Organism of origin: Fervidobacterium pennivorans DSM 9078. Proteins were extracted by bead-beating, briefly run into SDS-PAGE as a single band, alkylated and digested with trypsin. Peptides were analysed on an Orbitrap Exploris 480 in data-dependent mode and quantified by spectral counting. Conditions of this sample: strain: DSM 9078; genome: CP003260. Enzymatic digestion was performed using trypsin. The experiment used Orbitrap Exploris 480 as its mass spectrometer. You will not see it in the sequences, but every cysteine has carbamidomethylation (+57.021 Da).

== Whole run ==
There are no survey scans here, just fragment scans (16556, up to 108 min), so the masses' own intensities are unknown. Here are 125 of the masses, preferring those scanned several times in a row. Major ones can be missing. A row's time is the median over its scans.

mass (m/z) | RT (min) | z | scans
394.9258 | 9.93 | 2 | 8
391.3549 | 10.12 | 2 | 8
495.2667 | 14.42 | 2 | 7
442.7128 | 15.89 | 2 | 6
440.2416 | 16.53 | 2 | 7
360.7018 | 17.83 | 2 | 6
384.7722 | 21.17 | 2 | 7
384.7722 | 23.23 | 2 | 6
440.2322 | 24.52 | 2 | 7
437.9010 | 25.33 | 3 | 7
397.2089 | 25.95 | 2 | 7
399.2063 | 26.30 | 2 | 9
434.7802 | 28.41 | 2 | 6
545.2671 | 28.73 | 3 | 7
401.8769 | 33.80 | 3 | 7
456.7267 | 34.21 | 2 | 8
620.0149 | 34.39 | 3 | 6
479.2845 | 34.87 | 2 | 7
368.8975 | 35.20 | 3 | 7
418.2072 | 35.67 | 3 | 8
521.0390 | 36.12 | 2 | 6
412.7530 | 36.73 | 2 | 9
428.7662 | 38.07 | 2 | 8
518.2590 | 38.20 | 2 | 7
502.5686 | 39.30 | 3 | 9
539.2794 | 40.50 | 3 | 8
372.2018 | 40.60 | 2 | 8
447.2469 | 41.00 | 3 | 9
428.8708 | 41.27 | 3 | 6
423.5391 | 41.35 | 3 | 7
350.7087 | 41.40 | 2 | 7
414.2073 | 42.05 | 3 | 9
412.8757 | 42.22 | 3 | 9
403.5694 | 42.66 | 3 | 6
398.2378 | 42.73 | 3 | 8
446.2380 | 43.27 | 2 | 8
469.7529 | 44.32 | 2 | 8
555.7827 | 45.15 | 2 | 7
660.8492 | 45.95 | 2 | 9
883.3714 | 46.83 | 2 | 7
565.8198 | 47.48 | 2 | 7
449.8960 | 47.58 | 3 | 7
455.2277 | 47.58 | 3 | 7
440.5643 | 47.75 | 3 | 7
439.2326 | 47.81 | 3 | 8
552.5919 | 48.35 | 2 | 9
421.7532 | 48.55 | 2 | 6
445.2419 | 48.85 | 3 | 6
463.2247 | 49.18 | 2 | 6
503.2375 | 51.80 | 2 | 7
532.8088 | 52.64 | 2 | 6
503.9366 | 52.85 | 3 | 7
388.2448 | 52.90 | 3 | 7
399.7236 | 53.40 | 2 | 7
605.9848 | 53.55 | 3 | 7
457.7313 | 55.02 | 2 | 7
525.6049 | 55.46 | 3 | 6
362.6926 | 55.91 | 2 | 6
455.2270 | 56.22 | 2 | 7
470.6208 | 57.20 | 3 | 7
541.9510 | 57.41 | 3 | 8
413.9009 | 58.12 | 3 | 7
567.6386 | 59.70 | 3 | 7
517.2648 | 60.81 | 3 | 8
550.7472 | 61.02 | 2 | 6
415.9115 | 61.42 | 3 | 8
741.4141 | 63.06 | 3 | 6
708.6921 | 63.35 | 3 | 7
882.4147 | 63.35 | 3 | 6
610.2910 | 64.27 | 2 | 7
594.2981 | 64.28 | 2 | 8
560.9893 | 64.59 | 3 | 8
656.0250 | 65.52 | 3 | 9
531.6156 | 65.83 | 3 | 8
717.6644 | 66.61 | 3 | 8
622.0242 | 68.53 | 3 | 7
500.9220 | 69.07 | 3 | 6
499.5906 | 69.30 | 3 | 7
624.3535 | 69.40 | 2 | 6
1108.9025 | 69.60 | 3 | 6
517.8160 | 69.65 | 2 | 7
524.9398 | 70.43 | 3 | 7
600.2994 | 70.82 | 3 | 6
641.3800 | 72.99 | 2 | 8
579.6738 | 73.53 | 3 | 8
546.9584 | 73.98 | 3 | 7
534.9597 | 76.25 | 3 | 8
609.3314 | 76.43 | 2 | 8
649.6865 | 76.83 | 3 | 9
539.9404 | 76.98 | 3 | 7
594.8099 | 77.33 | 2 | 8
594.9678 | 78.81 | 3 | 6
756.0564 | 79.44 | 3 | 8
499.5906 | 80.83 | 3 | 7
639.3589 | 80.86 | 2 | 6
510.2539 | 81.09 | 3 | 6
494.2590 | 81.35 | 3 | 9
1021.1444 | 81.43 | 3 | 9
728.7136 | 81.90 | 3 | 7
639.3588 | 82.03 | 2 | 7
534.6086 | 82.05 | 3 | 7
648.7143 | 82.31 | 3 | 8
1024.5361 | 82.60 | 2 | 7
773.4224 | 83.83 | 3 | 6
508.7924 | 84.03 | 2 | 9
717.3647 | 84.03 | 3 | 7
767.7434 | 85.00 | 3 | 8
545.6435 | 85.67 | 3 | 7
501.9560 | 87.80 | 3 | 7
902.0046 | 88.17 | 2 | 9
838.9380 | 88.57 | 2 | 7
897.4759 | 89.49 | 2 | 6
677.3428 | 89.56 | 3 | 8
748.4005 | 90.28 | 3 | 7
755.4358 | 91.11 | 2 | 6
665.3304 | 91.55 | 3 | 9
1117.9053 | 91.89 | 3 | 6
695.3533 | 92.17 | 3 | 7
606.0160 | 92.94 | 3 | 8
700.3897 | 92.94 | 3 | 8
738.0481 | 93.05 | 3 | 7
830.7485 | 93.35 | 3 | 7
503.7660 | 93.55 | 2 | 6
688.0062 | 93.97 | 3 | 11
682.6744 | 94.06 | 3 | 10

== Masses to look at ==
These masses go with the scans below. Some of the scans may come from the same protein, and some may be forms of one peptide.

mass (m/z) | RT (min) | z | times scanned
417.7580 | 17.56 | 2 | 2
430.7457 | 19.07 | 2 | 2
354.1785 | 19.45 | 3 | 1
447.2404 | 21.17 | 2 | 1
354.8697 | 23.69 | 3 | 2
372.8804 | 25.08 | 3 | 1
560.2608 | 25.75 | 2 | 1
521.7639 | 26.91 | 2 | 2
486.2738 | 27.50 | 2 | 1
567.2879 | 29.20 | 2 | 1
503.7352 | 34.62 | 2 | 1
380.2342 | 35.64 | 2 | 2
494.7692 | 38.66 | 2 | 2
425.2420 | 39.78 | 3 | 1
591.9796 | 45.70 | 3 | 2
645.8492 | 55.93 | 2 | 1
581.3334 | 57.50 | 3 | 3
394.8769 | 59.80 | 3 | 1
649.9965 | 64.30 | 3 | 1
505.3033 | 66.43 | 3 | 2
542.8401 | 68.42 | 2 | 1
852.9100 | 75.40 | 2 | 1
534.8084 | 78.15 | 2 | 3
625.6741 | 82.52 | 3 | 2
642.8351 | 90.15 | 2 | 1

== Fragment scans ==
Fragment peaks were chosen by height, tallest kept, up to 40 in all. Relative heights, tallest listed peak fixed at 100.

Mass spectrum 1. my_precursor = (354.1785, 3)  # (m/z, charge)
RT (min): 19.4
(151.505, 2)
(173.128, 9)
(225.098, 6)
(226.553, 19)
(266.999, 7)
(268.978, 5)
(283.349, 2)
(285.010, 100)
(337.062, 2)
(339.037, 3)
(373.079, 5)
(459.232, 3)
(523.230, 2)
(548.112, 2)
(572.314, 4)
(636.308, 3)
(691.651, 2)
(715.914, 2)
Explained peaks:
- 523.230: y4+
- 636.308: y5+
- 459.232: y4-CH4SO+
- 572.314: y5-CH4SO+
- 173.128: a2+
Sequences that fit:
1. SLSHISNM(ox)R 0.90

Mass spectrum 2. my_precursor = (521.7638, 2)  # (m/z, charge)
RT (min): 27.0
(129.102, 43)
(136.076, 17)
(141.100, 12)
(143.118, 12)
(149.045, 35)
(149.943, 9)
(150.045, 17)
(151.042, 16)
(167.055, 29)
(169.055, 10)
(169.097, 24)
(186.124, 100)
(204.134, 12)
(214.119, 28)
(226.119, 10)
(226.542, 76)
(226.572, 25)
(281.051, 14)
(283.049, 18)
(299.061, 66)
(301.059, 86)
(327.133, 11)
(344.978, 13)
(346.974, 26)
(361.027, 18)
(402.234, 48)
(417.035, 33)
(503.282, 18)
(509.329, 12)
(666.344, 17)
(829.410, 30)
Explained peaks:
- 204.134: y2+
- 402.234: y4+
- 503.282: y5+
- 666.344: y6+
- 829.410: y7+
- 214.119: b2+
- 129.102: y1-H2O+
- 186.124: a2+
- 136.076: immonium Y
Sequences that fit:
1. NVYYTPTGK 0.99

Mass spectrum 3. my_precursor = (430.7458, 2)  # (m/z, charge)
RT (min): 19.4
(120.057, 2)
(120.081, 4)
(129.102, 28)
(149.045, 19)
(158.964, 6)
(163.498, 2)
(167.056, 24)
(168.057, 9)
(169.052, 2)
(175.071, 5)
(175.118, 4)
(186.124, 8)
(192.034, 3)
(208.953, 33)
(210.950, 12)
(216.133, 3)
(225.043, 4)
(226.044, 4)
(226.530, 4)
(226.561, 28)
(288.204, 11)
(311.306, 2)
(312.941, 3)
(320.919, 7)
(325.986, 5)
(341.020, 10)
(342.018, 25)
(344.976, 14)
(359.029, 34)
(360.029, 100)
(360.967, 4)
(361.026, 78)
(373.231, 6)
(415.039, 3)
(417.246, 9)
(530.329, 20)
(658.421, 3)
Explained peaks:
- 175.118: y1+
- 288.204: y2+
- 417.246: y3+
- 530.329: y4+
- 658.421: y5+
- 373.231: y6++
- 175.071: a2+
Sequences that fit:
1. DSKIEIR 0.90

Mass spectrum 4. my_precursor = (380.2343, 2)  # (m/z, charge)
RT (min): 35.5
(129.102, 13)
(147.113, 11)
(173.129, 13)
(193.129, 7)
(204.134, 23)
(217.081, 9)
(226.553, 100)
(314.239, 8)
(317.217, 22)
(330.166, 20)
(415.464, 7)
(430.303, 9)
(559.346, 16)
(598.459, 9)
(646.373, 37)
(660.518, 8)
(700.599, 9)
Explained peaks:
- 147.113: y1+
- 204.134: y2+
- 317.217: y3+
- 430.303: y4+
- 559.346: y5+
- 646.373: y6+
- 330.166: b3+
- 129.102: y1-H2O+
- 173.129: a2+
- 217.081: int. SE
Sequences that fit:
1. LSELLGK 0.99

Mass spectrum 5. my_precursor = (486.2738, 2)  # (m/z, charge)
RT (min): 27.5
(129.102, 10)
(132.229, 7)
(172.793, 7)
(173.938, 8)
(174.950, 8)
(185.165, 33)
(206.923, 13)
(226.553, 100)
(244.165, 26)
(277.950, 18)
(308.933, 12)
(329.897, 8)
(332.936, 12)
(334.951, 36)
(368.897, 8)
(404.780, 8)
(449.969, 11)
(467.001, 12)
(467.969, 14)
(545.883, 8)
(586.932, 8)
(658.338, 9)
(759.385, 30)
Explained peaks:
- 244.165: y2+
- 658.338: y6+
- 759.385: y7+
- 129.102: y1-H2O+
- 185.165: a2+
Sequences that fit:
1. VLTGVEEPK 0.90

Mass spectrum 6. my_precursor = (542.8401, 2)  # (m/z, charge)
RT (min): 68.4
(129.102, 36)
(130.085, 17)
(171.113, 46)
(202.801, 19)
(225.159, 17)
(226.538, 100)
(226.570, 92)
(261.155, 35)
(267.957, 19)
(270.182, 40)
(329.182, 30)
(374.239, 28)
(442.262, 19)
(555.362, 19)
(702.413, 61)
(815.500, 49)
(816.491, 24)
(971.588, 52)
Explained peaks:
- 261.155: y2+
- 374.239: y3+
- 702.413: y6+
- 815.500: y7+
- 971.588: y9+
- 171.113: b2+
- 270.182: b3+
- 129.102: y1-H2O+
- 130.085: y1-NH3+
- 329.182: int. ITN
- 442.262: int. ITNL
Sequences that fit:
1. IGVITNLLNK 0.99

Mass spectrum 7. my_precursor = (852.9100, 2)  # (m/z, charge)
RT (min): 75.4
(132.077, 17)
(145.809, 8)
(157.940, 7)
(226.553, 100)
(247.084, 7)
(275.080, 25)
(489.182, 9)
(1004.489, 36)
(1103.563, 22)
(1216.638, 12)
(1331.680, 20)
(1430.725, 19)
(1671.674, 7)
Explained peaks:
- 1004.489: y8+
- 1103.563: y9+
- 1216.638: y10+
- 1331.680: y11+
- 1430.725: y12+
- 275.080: b2+
- 489.182: b4+
- 247.084: a2+
Sequences that fit:
1. NCVDLVSEEELLER 0.90

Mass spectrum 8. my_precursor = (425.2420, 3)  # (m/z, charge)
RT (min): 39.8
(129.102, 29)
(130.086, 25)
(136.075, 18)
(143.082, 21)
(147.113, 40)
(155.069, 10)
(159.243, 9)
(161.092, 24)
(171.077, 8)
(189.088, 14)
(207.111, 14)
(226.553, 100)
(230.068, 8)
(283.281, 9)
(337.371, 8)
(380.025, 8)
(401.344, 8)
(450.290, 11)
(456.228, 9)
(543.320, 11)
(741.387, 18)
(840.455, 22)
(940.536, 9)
Explained peaks:
- 147.113: y1+
- 450.290: y8++
- 543.320: y10++
- 189.088: b2+
- 129.102: y1-H2O+
- 130.086: y1-NH3+
- 171.077: b2-H2O+
- 456.228: b9-H2O++
- 161.092: a2+
Sequences that fit:
1. STADALRVDVVK 0.90

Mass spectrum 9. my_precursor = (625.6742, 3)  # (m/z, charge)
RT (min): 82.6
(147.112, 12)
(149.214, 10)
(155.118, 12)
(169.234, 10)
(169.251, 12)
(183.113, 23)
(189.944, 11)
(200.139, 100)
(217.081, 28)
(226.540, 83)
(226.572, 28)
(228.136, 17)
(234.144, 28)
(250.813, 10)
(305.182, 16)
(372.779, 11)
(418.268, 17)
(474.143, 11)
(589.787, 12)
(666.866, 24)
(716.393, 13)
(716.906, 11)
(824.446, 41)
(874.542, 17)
Explained peaks:
- 147.112: y1+
- 234.144: y2+
- 305.182: y3+
- 418.268: y4+
- 874.542: y8+
- 666.866: y12++
- 716.393: y13++
- 824.446: y15++
- 228.136: b2+
- 200.139: a2+
- 217.081: int. SE
Sequences that fit:
1. NLSEVSEEIKNTLLASK 0.99

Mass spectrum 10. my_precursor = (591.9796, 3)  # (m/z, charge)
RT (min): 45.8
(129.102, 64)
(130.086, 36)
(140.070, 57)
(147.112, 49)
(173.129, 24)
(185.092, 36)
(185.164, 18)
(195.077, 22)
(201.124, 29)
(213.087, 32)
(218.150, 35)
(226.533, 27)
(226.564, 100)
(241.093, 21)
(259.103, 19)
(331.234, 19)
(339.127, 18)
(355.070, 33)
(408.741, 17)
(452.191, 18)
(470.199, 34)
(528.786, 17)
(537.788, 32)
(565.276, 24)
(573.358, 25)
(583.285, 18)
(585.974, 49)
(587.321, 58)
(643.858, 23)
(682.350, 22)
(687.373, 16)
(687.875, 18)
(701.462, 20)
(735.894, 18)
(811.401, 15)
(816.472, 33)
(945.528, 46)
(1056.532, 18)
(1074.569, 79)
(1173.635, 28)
Explained peaks:
- 147.112: y1+
- 218.150: y2+
- 331.234: y3+
- 573.358: y5+
- 701.462: y6+
- 816.472: y7+
- 408.741: y7++
- 945.528: y8+
- 1074.569: y9+
- 537.788: y9++
- 1173.635: y10+
- 587.321: y10++
- 643.858: y11++
- 687.373: y12++
- 129.102: y1-H2O+
- 130.086: y1-NH3+
- 201.124: y2-NH3+
- 528.786: y9-H2O++
- 735.894: y13-NH3++
- 213.087: b2-NH3+
- 470.199: b5-H2O+
- 583.285: b6-H2O+
- 682.350: b7-H2O+
- 811.401: b8-H2O+
- 585.974: precursor-H2O+++
- 241.093: int. GNS-H2O
- 259.103: int. GNS
- 687.875: y12++ M+1
Sequences that fit:
1. QTGNSLVEEDKIELAK 0.99

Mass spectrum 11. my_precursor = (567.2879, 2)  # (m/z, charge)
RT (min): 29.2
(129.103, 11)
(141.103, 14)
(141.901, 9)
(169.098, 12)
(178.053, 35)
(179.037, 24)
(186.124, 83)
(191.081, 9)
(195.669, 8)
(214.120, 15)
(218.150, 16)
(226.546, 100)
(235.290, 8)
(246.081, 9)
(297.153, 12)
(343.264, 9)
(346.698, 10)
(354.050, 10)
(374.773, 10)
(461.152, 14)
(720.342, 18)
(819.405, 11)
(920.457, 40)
Explained peaks:
- 720.342: y6+
- 819.405: y7+
- 920.457: y8+
- 214.120: b2+
- 129.103: y1-H2O+
- 297.153: b3-H2O+
- 186.124: a2+
- 461.152: int. SDEE
Sequences that fit:
1. NVTVSDEEIK 0.90

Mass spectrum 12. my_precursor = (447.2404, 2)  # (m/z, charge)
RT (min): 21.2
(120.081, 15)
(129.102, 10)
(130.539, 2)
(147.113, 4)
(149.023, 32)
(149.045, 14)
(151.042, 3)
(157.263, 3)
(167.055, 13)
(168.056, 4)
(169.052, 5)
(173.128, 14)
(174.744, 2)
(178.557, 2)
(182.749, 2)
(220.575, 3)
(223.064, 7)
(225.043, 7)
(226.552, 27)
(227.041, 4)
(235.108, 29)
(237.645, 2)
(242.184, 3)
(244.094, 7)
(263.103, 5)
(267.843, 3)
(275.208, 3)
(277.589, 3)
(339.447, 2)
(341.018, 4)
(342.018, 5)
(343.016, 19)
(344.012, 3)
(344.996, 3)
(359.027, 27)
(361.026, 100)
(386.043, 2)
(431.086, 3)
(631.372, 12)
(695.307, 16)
Explained peaks:
- 147.113: y1+
- 275.208: y2+
- 631.372: y5+
- 263.103: b2+
- 129.102: y1-H2O+
- 235.108: a2+
- 120.081: immonium F
Sequences that fit:
1. DFNELKK 0.75
2. other 0.25

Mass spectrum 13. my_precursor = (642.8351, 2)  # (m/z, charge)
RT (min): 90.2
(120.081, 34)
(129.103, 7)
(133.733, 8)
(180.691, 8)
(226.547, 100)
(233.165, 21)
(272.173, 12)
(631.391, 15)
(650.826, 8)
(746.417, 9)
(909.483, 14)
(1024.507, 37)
Explained peaks:
- 272.173: y2+
- 631.391: y5+
- 746.417: y6+
- 909.483: y7+
- 1024.507: y8+
- 233.165: a2+
- 120.081: immonium F
Sequences that fit:
1. LFDYDFIVPR 0.99

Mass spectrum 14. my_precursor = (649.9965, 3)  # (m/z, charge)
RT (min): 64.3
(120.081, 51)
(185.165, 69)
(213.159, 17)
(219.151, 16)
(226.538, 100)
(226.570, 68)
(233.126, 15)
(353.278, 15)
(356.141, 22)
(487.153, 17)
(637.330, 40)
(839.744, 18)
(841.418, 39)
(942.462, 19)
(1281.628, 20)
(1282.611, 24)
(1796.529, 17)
Explained peaks:
- 637.330: y5+
- 841.418: y7+
- 942.462: y8+
- 1281.628: y12+
- 213.159: b2+
- 185.165: a2+
- 356.141: int. SMH
- 120.081: immonium F
Sequences that fit:
1. VISMHVGPGQTGFGIERY 0.90

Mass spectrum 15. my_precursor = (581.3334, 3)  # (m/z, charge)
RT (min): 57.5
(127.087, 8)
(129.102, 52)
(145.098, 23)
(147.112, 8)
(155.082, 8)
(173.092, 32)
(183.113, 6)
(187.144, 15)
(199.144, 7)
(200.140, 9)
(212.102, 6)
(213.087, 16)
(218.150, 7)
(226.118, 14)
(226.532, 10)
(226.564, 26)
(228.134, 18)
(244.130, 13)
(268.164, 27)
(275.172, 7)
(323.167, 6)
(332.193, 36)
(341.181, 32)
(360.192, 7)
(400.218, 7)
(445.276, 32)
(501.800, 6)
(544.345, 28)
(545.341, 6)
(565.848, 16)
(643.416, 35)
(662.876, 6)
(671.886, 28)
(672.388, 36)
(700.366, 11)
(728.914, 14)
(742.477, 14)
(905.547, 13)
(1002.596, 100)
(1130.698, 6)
Explained peaks:
- 147.112: y1+
- 218.150: y2+
- 275.172: y3+
- 332.193: y4+
- 445.276: y5+
- 544.345: y6+
- 643.416: y7+
- 742.477: y8+
- 905.547: y9+
- 1002.596: y10+
- 501.800: y10++
- 1130.698: y11+
- 565.848: y11++
- 671.886: y13++
- 728.914: y14++
- 173.092: b2+
- 400.218: b4+
- 129.102: y1-H2O+
- 200.140: y2-H2O+
- 662.876: y13-H2O++
- 155.082: b2-H2O+
- 268.164: b3-H2O+
- 145.098: a2+
- 199.144: int. VV
- 212.102: int. NP
- 213.087: int. PD
- 228.134: int. LN
- 244.130: int. DK
- 341.181: int. PDK
- 360.192: int. PYV
- 700.366: int. PDKPYV
- 672.388: y13++ M+1
Sequences that fit:
1. ATLNPDKPYVVVLGGAK 0.99

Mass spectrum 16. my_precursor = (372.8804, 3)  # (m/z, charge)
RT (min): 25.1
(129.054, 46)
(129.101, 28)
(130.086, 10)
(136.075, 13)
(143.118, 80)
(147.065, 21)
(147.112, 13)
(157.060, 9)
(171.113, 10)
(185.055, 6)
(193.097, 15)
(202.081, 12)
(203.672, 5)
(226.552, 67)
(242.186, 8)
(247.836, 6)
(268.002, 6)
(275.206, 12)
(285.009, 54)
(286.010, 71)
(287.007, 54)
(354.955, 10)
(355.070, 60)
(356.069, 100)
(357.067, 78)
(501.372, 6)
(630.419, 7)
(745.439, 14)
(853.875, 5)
Explained peaks:
- 147.112: y1+
- 275.206: y2+
- 501.372: y4+
- 630.419: y5+
- 745.439: y6+
- 171.113: b2+
- 129.101: y1-H2O+
- 130.086: y1-NH3+
- 143.118: a2+
Sequences that fit:
1. GLSNDEILKK 0.99

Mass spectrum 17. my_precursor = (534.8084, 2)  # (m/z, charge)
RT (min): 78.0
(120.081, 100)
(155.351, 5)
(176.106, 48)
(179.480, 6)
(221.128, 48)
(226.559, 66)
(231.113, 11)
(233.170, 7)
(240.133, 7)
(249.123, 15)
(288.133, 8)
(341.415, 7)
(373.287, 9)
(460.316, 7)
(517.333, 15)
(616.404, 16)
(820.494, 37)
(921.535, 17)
Explained peaks:
- 373.287: y3+
- 460.316: y4+
- 517.333: y5+
- 616.404: y6+
- 820.494: y8+
- 921.535: y9+
- 249.123: b2+
- 231.113: b2-H2O+
- 288.133: b3-H2O+
- 221.128: a2+
- 120.081: immonium F
Sequences that fit:
1. FTGFVGSLLK 0.99

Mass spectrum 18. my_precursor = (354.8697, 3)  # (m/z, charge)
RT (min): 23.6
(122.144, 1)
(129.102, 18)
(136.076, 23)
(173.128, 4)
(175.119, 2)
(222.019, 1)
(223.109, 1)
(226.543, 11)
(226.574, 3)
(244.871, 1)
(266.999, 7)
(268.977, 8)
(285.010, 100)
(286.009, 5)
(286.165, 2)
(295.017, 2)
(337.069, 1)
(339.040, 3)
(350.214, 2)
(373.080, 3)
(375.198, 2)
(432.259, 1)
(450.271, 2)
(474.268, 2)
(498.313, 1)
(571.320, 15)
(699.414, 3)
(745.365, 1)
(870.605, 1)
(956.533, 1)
Explained peaks:
- 175.119: y1+
- 375.198: y3+
- 474.268: y4+
- 571.320: y5+
- 286.165: y5++
- 699.414: y6+
- 350.214: y6++
- 450.271: y8++
- 223.109: a2+
- 136.076: immonium Y
Sequences that fit:
1. YSLKPVAER 0.99

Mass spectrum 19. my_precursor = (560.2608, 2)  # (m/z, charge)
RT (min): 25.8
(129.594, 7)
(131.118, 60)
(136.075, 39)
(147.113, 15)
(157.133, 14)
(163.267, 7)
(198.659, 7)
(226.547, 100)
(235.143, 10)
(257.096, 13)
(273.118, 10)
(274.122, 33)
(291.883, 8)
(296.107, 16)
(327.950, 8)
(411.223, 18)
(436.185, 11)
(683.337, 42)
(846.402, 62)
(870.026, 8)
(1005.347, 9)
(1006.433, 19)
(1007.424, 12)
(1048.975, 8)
Explained peaks:
- 147.113: y1+
- 411.223: y3+
- 683.337: y6+
- 846.402: y7+
- 1006.433: y8+
- 274.122: b2+
- 273.118: int. SGQ
- 436.185: int. YSGQ
- 136.075: immonium Y
Sequences that fit:
1. LCYSGQYTK 0.99

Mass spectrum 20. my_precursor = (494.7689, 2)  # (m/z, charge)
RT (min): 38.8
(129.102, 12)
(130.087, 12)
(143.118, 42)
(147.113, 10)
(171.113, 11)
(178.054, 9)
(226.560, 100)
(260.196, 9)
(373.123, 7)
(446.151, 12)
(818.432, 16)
Explained peaks:
- 147.113: y1+
- 260.196: y2+
- 818.432: y7+
- 171.113: b2+
- 129.102: y1-H2O+
- 130.087: y1-NH3+
- 143.118: a2+
- 446.151: int. SNDE
Sequences that fit:
1. GLSNDEILK 0.90

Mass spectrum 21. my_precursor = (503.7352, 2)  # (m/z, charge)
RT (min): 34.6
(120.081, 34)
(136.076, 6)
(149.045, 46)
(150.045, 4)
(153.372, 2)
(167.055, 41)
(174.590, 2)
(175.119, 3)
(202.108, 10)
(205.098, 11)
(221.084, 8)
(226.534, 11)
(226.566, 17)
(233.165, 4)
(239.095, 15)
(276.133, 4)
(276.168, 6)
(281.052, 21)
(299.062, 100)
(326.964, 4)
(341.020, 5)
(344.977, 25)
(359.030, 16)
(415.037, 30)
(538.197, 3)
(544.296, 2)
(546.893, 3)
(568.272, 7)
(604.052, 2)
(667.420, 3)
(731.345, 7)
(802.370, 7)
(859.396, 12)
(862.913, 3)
Explained peaks:
- 175.119: y1+
- 276.168: y2+
- 568.272: y4+
- 731.345: y5+
- 802.370: y6+
- 859.396: y7+
- 205.098: b2+
- 276.133: b3+
- 120.081: immonium F
- 136.076: immonium Y
Sequences that fit:
1. FGAYYETR 0.99

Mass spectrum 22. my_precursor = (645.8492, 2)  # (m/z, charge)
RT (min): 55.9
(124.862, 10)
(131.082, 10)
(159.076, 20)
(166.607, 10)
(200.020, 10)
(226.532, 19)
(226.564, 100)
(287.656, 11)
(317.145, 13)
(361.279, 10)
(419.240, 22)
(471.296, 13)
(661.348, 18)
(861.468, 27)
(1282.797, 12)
Explained peaks:
- 661.348: y7+
- 861.468: y9+
- 159.076: b2+
- 317.145: b4+
- 131.082: a2+
Sequences that fit:
1. SATGISLAGISEGK 0.90

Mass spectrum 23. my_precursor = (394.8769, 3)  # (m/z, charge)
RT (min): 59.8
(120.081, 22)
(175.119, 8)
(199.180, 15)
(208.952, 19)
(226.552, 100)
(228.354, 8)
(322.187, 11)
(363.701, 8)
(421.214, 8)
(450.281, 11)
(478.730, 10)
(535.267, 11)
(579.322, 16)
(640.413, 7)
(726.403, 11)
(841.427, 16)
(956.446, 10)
Explained peaks:
- 175.119: y1+
- 322.187: y2+
- 450.281: y3+
- 579.322: y4+
- 726.403: y5+
- 363.701: y5++
- 841.427: y6+
- 421.214: y6++
- 956.446: y7+
- 478.730: y7++
- 535.267: y8++
- 199.180: a2+
- 120.081: immonium F
Sequences that fit:
1. LLDDFEKFR 0.99

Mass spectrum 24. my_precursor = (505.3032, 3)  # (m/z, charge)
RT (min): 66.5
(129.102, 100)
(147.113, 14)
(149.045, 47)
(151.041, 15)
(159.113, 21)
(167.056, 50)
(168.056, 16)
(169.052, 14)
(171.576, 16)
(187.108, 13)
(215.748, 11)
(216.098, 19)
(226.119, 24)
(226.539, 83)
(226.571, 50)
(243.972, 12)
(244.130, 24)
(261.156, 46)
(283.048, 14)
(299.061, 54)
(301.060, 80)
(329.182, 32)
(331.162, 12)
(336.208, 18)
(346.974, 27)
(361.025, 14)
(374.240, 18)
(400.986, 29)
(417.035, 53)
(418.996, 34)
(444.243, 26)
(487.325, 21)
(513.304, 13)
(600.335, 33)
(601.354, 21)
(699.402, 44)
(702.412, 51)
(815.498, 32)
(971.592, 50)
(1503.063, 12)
Relative to scan 6, the neutral mass is about 429.22 Da heavier. Recurring here: that scan's y2+, y3+, y6+, y7+ and y9+. Moved by the same mass: scan 6's b2+ to 600.335 (b6+ here), b3+ to 699.402 (b7+ here).
Explained peaks:
- 147.113: y1+
- 261.156: y2+
- 374.240: y3+
- 487.325: y4+
- 702.412: y6+
- 815.498: y7+
- 971.592: y9+
- 187.108: b2+
- 600.335: b6+
- 699.402: b7+
- 129.102: y1-H2O+
- 244.130: y2-NH3+
- 159.113: a2+
- 329.182: int. ITN
- 331.162: int. SDK
- 444.243: int. SDKI
Sequences that fit:
1. VSDKIGVITNLLNK 0.99

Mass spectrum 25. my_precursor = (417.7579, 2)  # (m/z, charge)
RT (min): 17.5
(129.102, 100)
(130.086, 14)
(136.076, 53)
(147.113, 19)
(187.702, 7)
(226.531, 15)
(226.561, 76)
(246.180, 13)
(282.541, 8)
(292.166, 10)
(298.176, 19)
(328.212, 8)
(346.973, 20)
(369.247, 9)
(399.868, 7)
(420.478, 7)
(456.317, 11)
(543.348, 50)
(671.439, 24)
Explained peaks:
- 147.113: y1+
- 246.180: y2+
- 456.317: y4+
- 543.348: y5+
- 671.439: y6+
- 292.166: b2+
- 129.102: y1-H2O+
- 130.086: y1-NH3+
- 298.176: int. SPI
- 136.076: immonium Y
Sequences that fit:
1. YKSPIVK 0.98

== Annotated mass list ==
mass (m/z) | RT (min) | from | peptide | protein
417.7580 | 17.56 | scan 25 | YKSPIVK | PpiC domain-containing protein (H9U9L8)
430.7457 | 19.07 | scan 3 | DSKIEIR | PpiC domain-containing protein (H9U9L8)
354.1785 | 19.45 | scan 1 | SLSHISNM(ox)R | buk
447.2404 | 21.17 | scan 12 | DFNELKK (uncertain) | EDD domain protein, DegV family (H9UAM3), if the peptide is right
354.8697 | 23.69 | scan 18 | YSLKPVAER | pgk
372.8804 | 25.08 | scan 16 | GLSNDEILKK | PpiC domain-containing protein (H9U9L8)
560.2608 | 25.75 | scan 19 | LCYSGQYTK | buk
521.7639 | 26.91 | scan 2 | NVYYTPTGK | EDD domain protein, DegV family (H9UAM3)
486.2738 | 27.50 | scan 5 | VLTGVEEPK | buk
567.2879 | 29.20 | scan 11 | NVTVSDEEIK | PpiC domain-containing protein (H9U9L8)
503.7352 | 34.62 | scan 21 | FGAYYETR | Uncharacterized protein (H9UEV5)
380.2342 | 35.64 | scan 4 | LSELLGK | pgk
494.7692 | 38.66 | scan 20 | GLSNDEILK | PpiC domain-containing protein (H9U9L8)
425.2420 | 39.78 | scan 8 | STADALRVDVVK | PpiC domain-containing protein (H9U9L8)
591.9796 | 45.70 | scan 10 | QTGNSLVEEDKIELAK | pgk
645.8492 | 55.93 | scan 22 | SATGISLAGISEGK | Uncharacterized protein (H9UEV5)
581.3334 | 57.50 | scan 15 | ATLNPDKPYVVVLGGAK | pgk
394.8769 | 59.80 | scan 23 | LLDDFEKFR | PpiC domain-containing protein (H9U9L8)
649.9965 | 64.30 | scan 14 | VISMHVGPGQTGFGIERY | EDD domain protein, DegV family (H9UAM3)
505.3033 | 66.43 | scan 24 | VSDKIGVITNLLNK | pgk
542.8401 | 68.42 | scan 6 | IGVITNLLNK | pgk
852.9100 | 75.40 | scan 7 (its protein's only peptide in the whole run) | NCVDLVSEEELLER | tyrS (rests on one peptide)
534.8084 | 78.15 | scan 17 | FTGFVGSLLK | EDD domain protein, DegV family (H9UAM3)
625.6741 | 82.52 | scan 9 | NLSEVSEEIKNTLLASK | PpiC domain-containing protein (H9U9L8)
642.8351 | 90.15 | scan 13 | LFDYDFIVPR | Uncharacterized protein (H9UEV5)

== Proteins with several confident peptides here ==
- Scans 1, 5 and 19: 3 peptides of Probable butyrate kinase (buk, H9UAE2). These scans cover residues 152-160, 226-234 and 343-351 of its 358 residues.
- Scans 2, 14 and 17: 3 peptides of EDD domain protein, DegV family (Ferpe_0426, H9UAM3). These scans cover residues 184-193 and 265-291 of its 291 residues. Scan 12 may belong here too.
- Scans 3, 8, 9, 11, 16, 20, 23 and 25: 8 peptides of PpiC domain-containing protein (Ferpe_0049, H9U9L8). These scans cover residues 164-173, 200-221, 281-297, 305-313 and 315-328 of its 328 residues.
- Scans 4, 6, 10, 15, 18 and 24: 6 peptides of Phosphoglycerate kinase (pgk, H9UA74). These scans cover residues 71-86, 181-211 and 232-247 of its 399 residues.
- Scans 13, 21 and 22: 3 peptides of Uncharacterized protein (Ferpe_2000, H9UEV5). These scans cover residues 79-88, 187-194 and 510-523 of its 551 residues.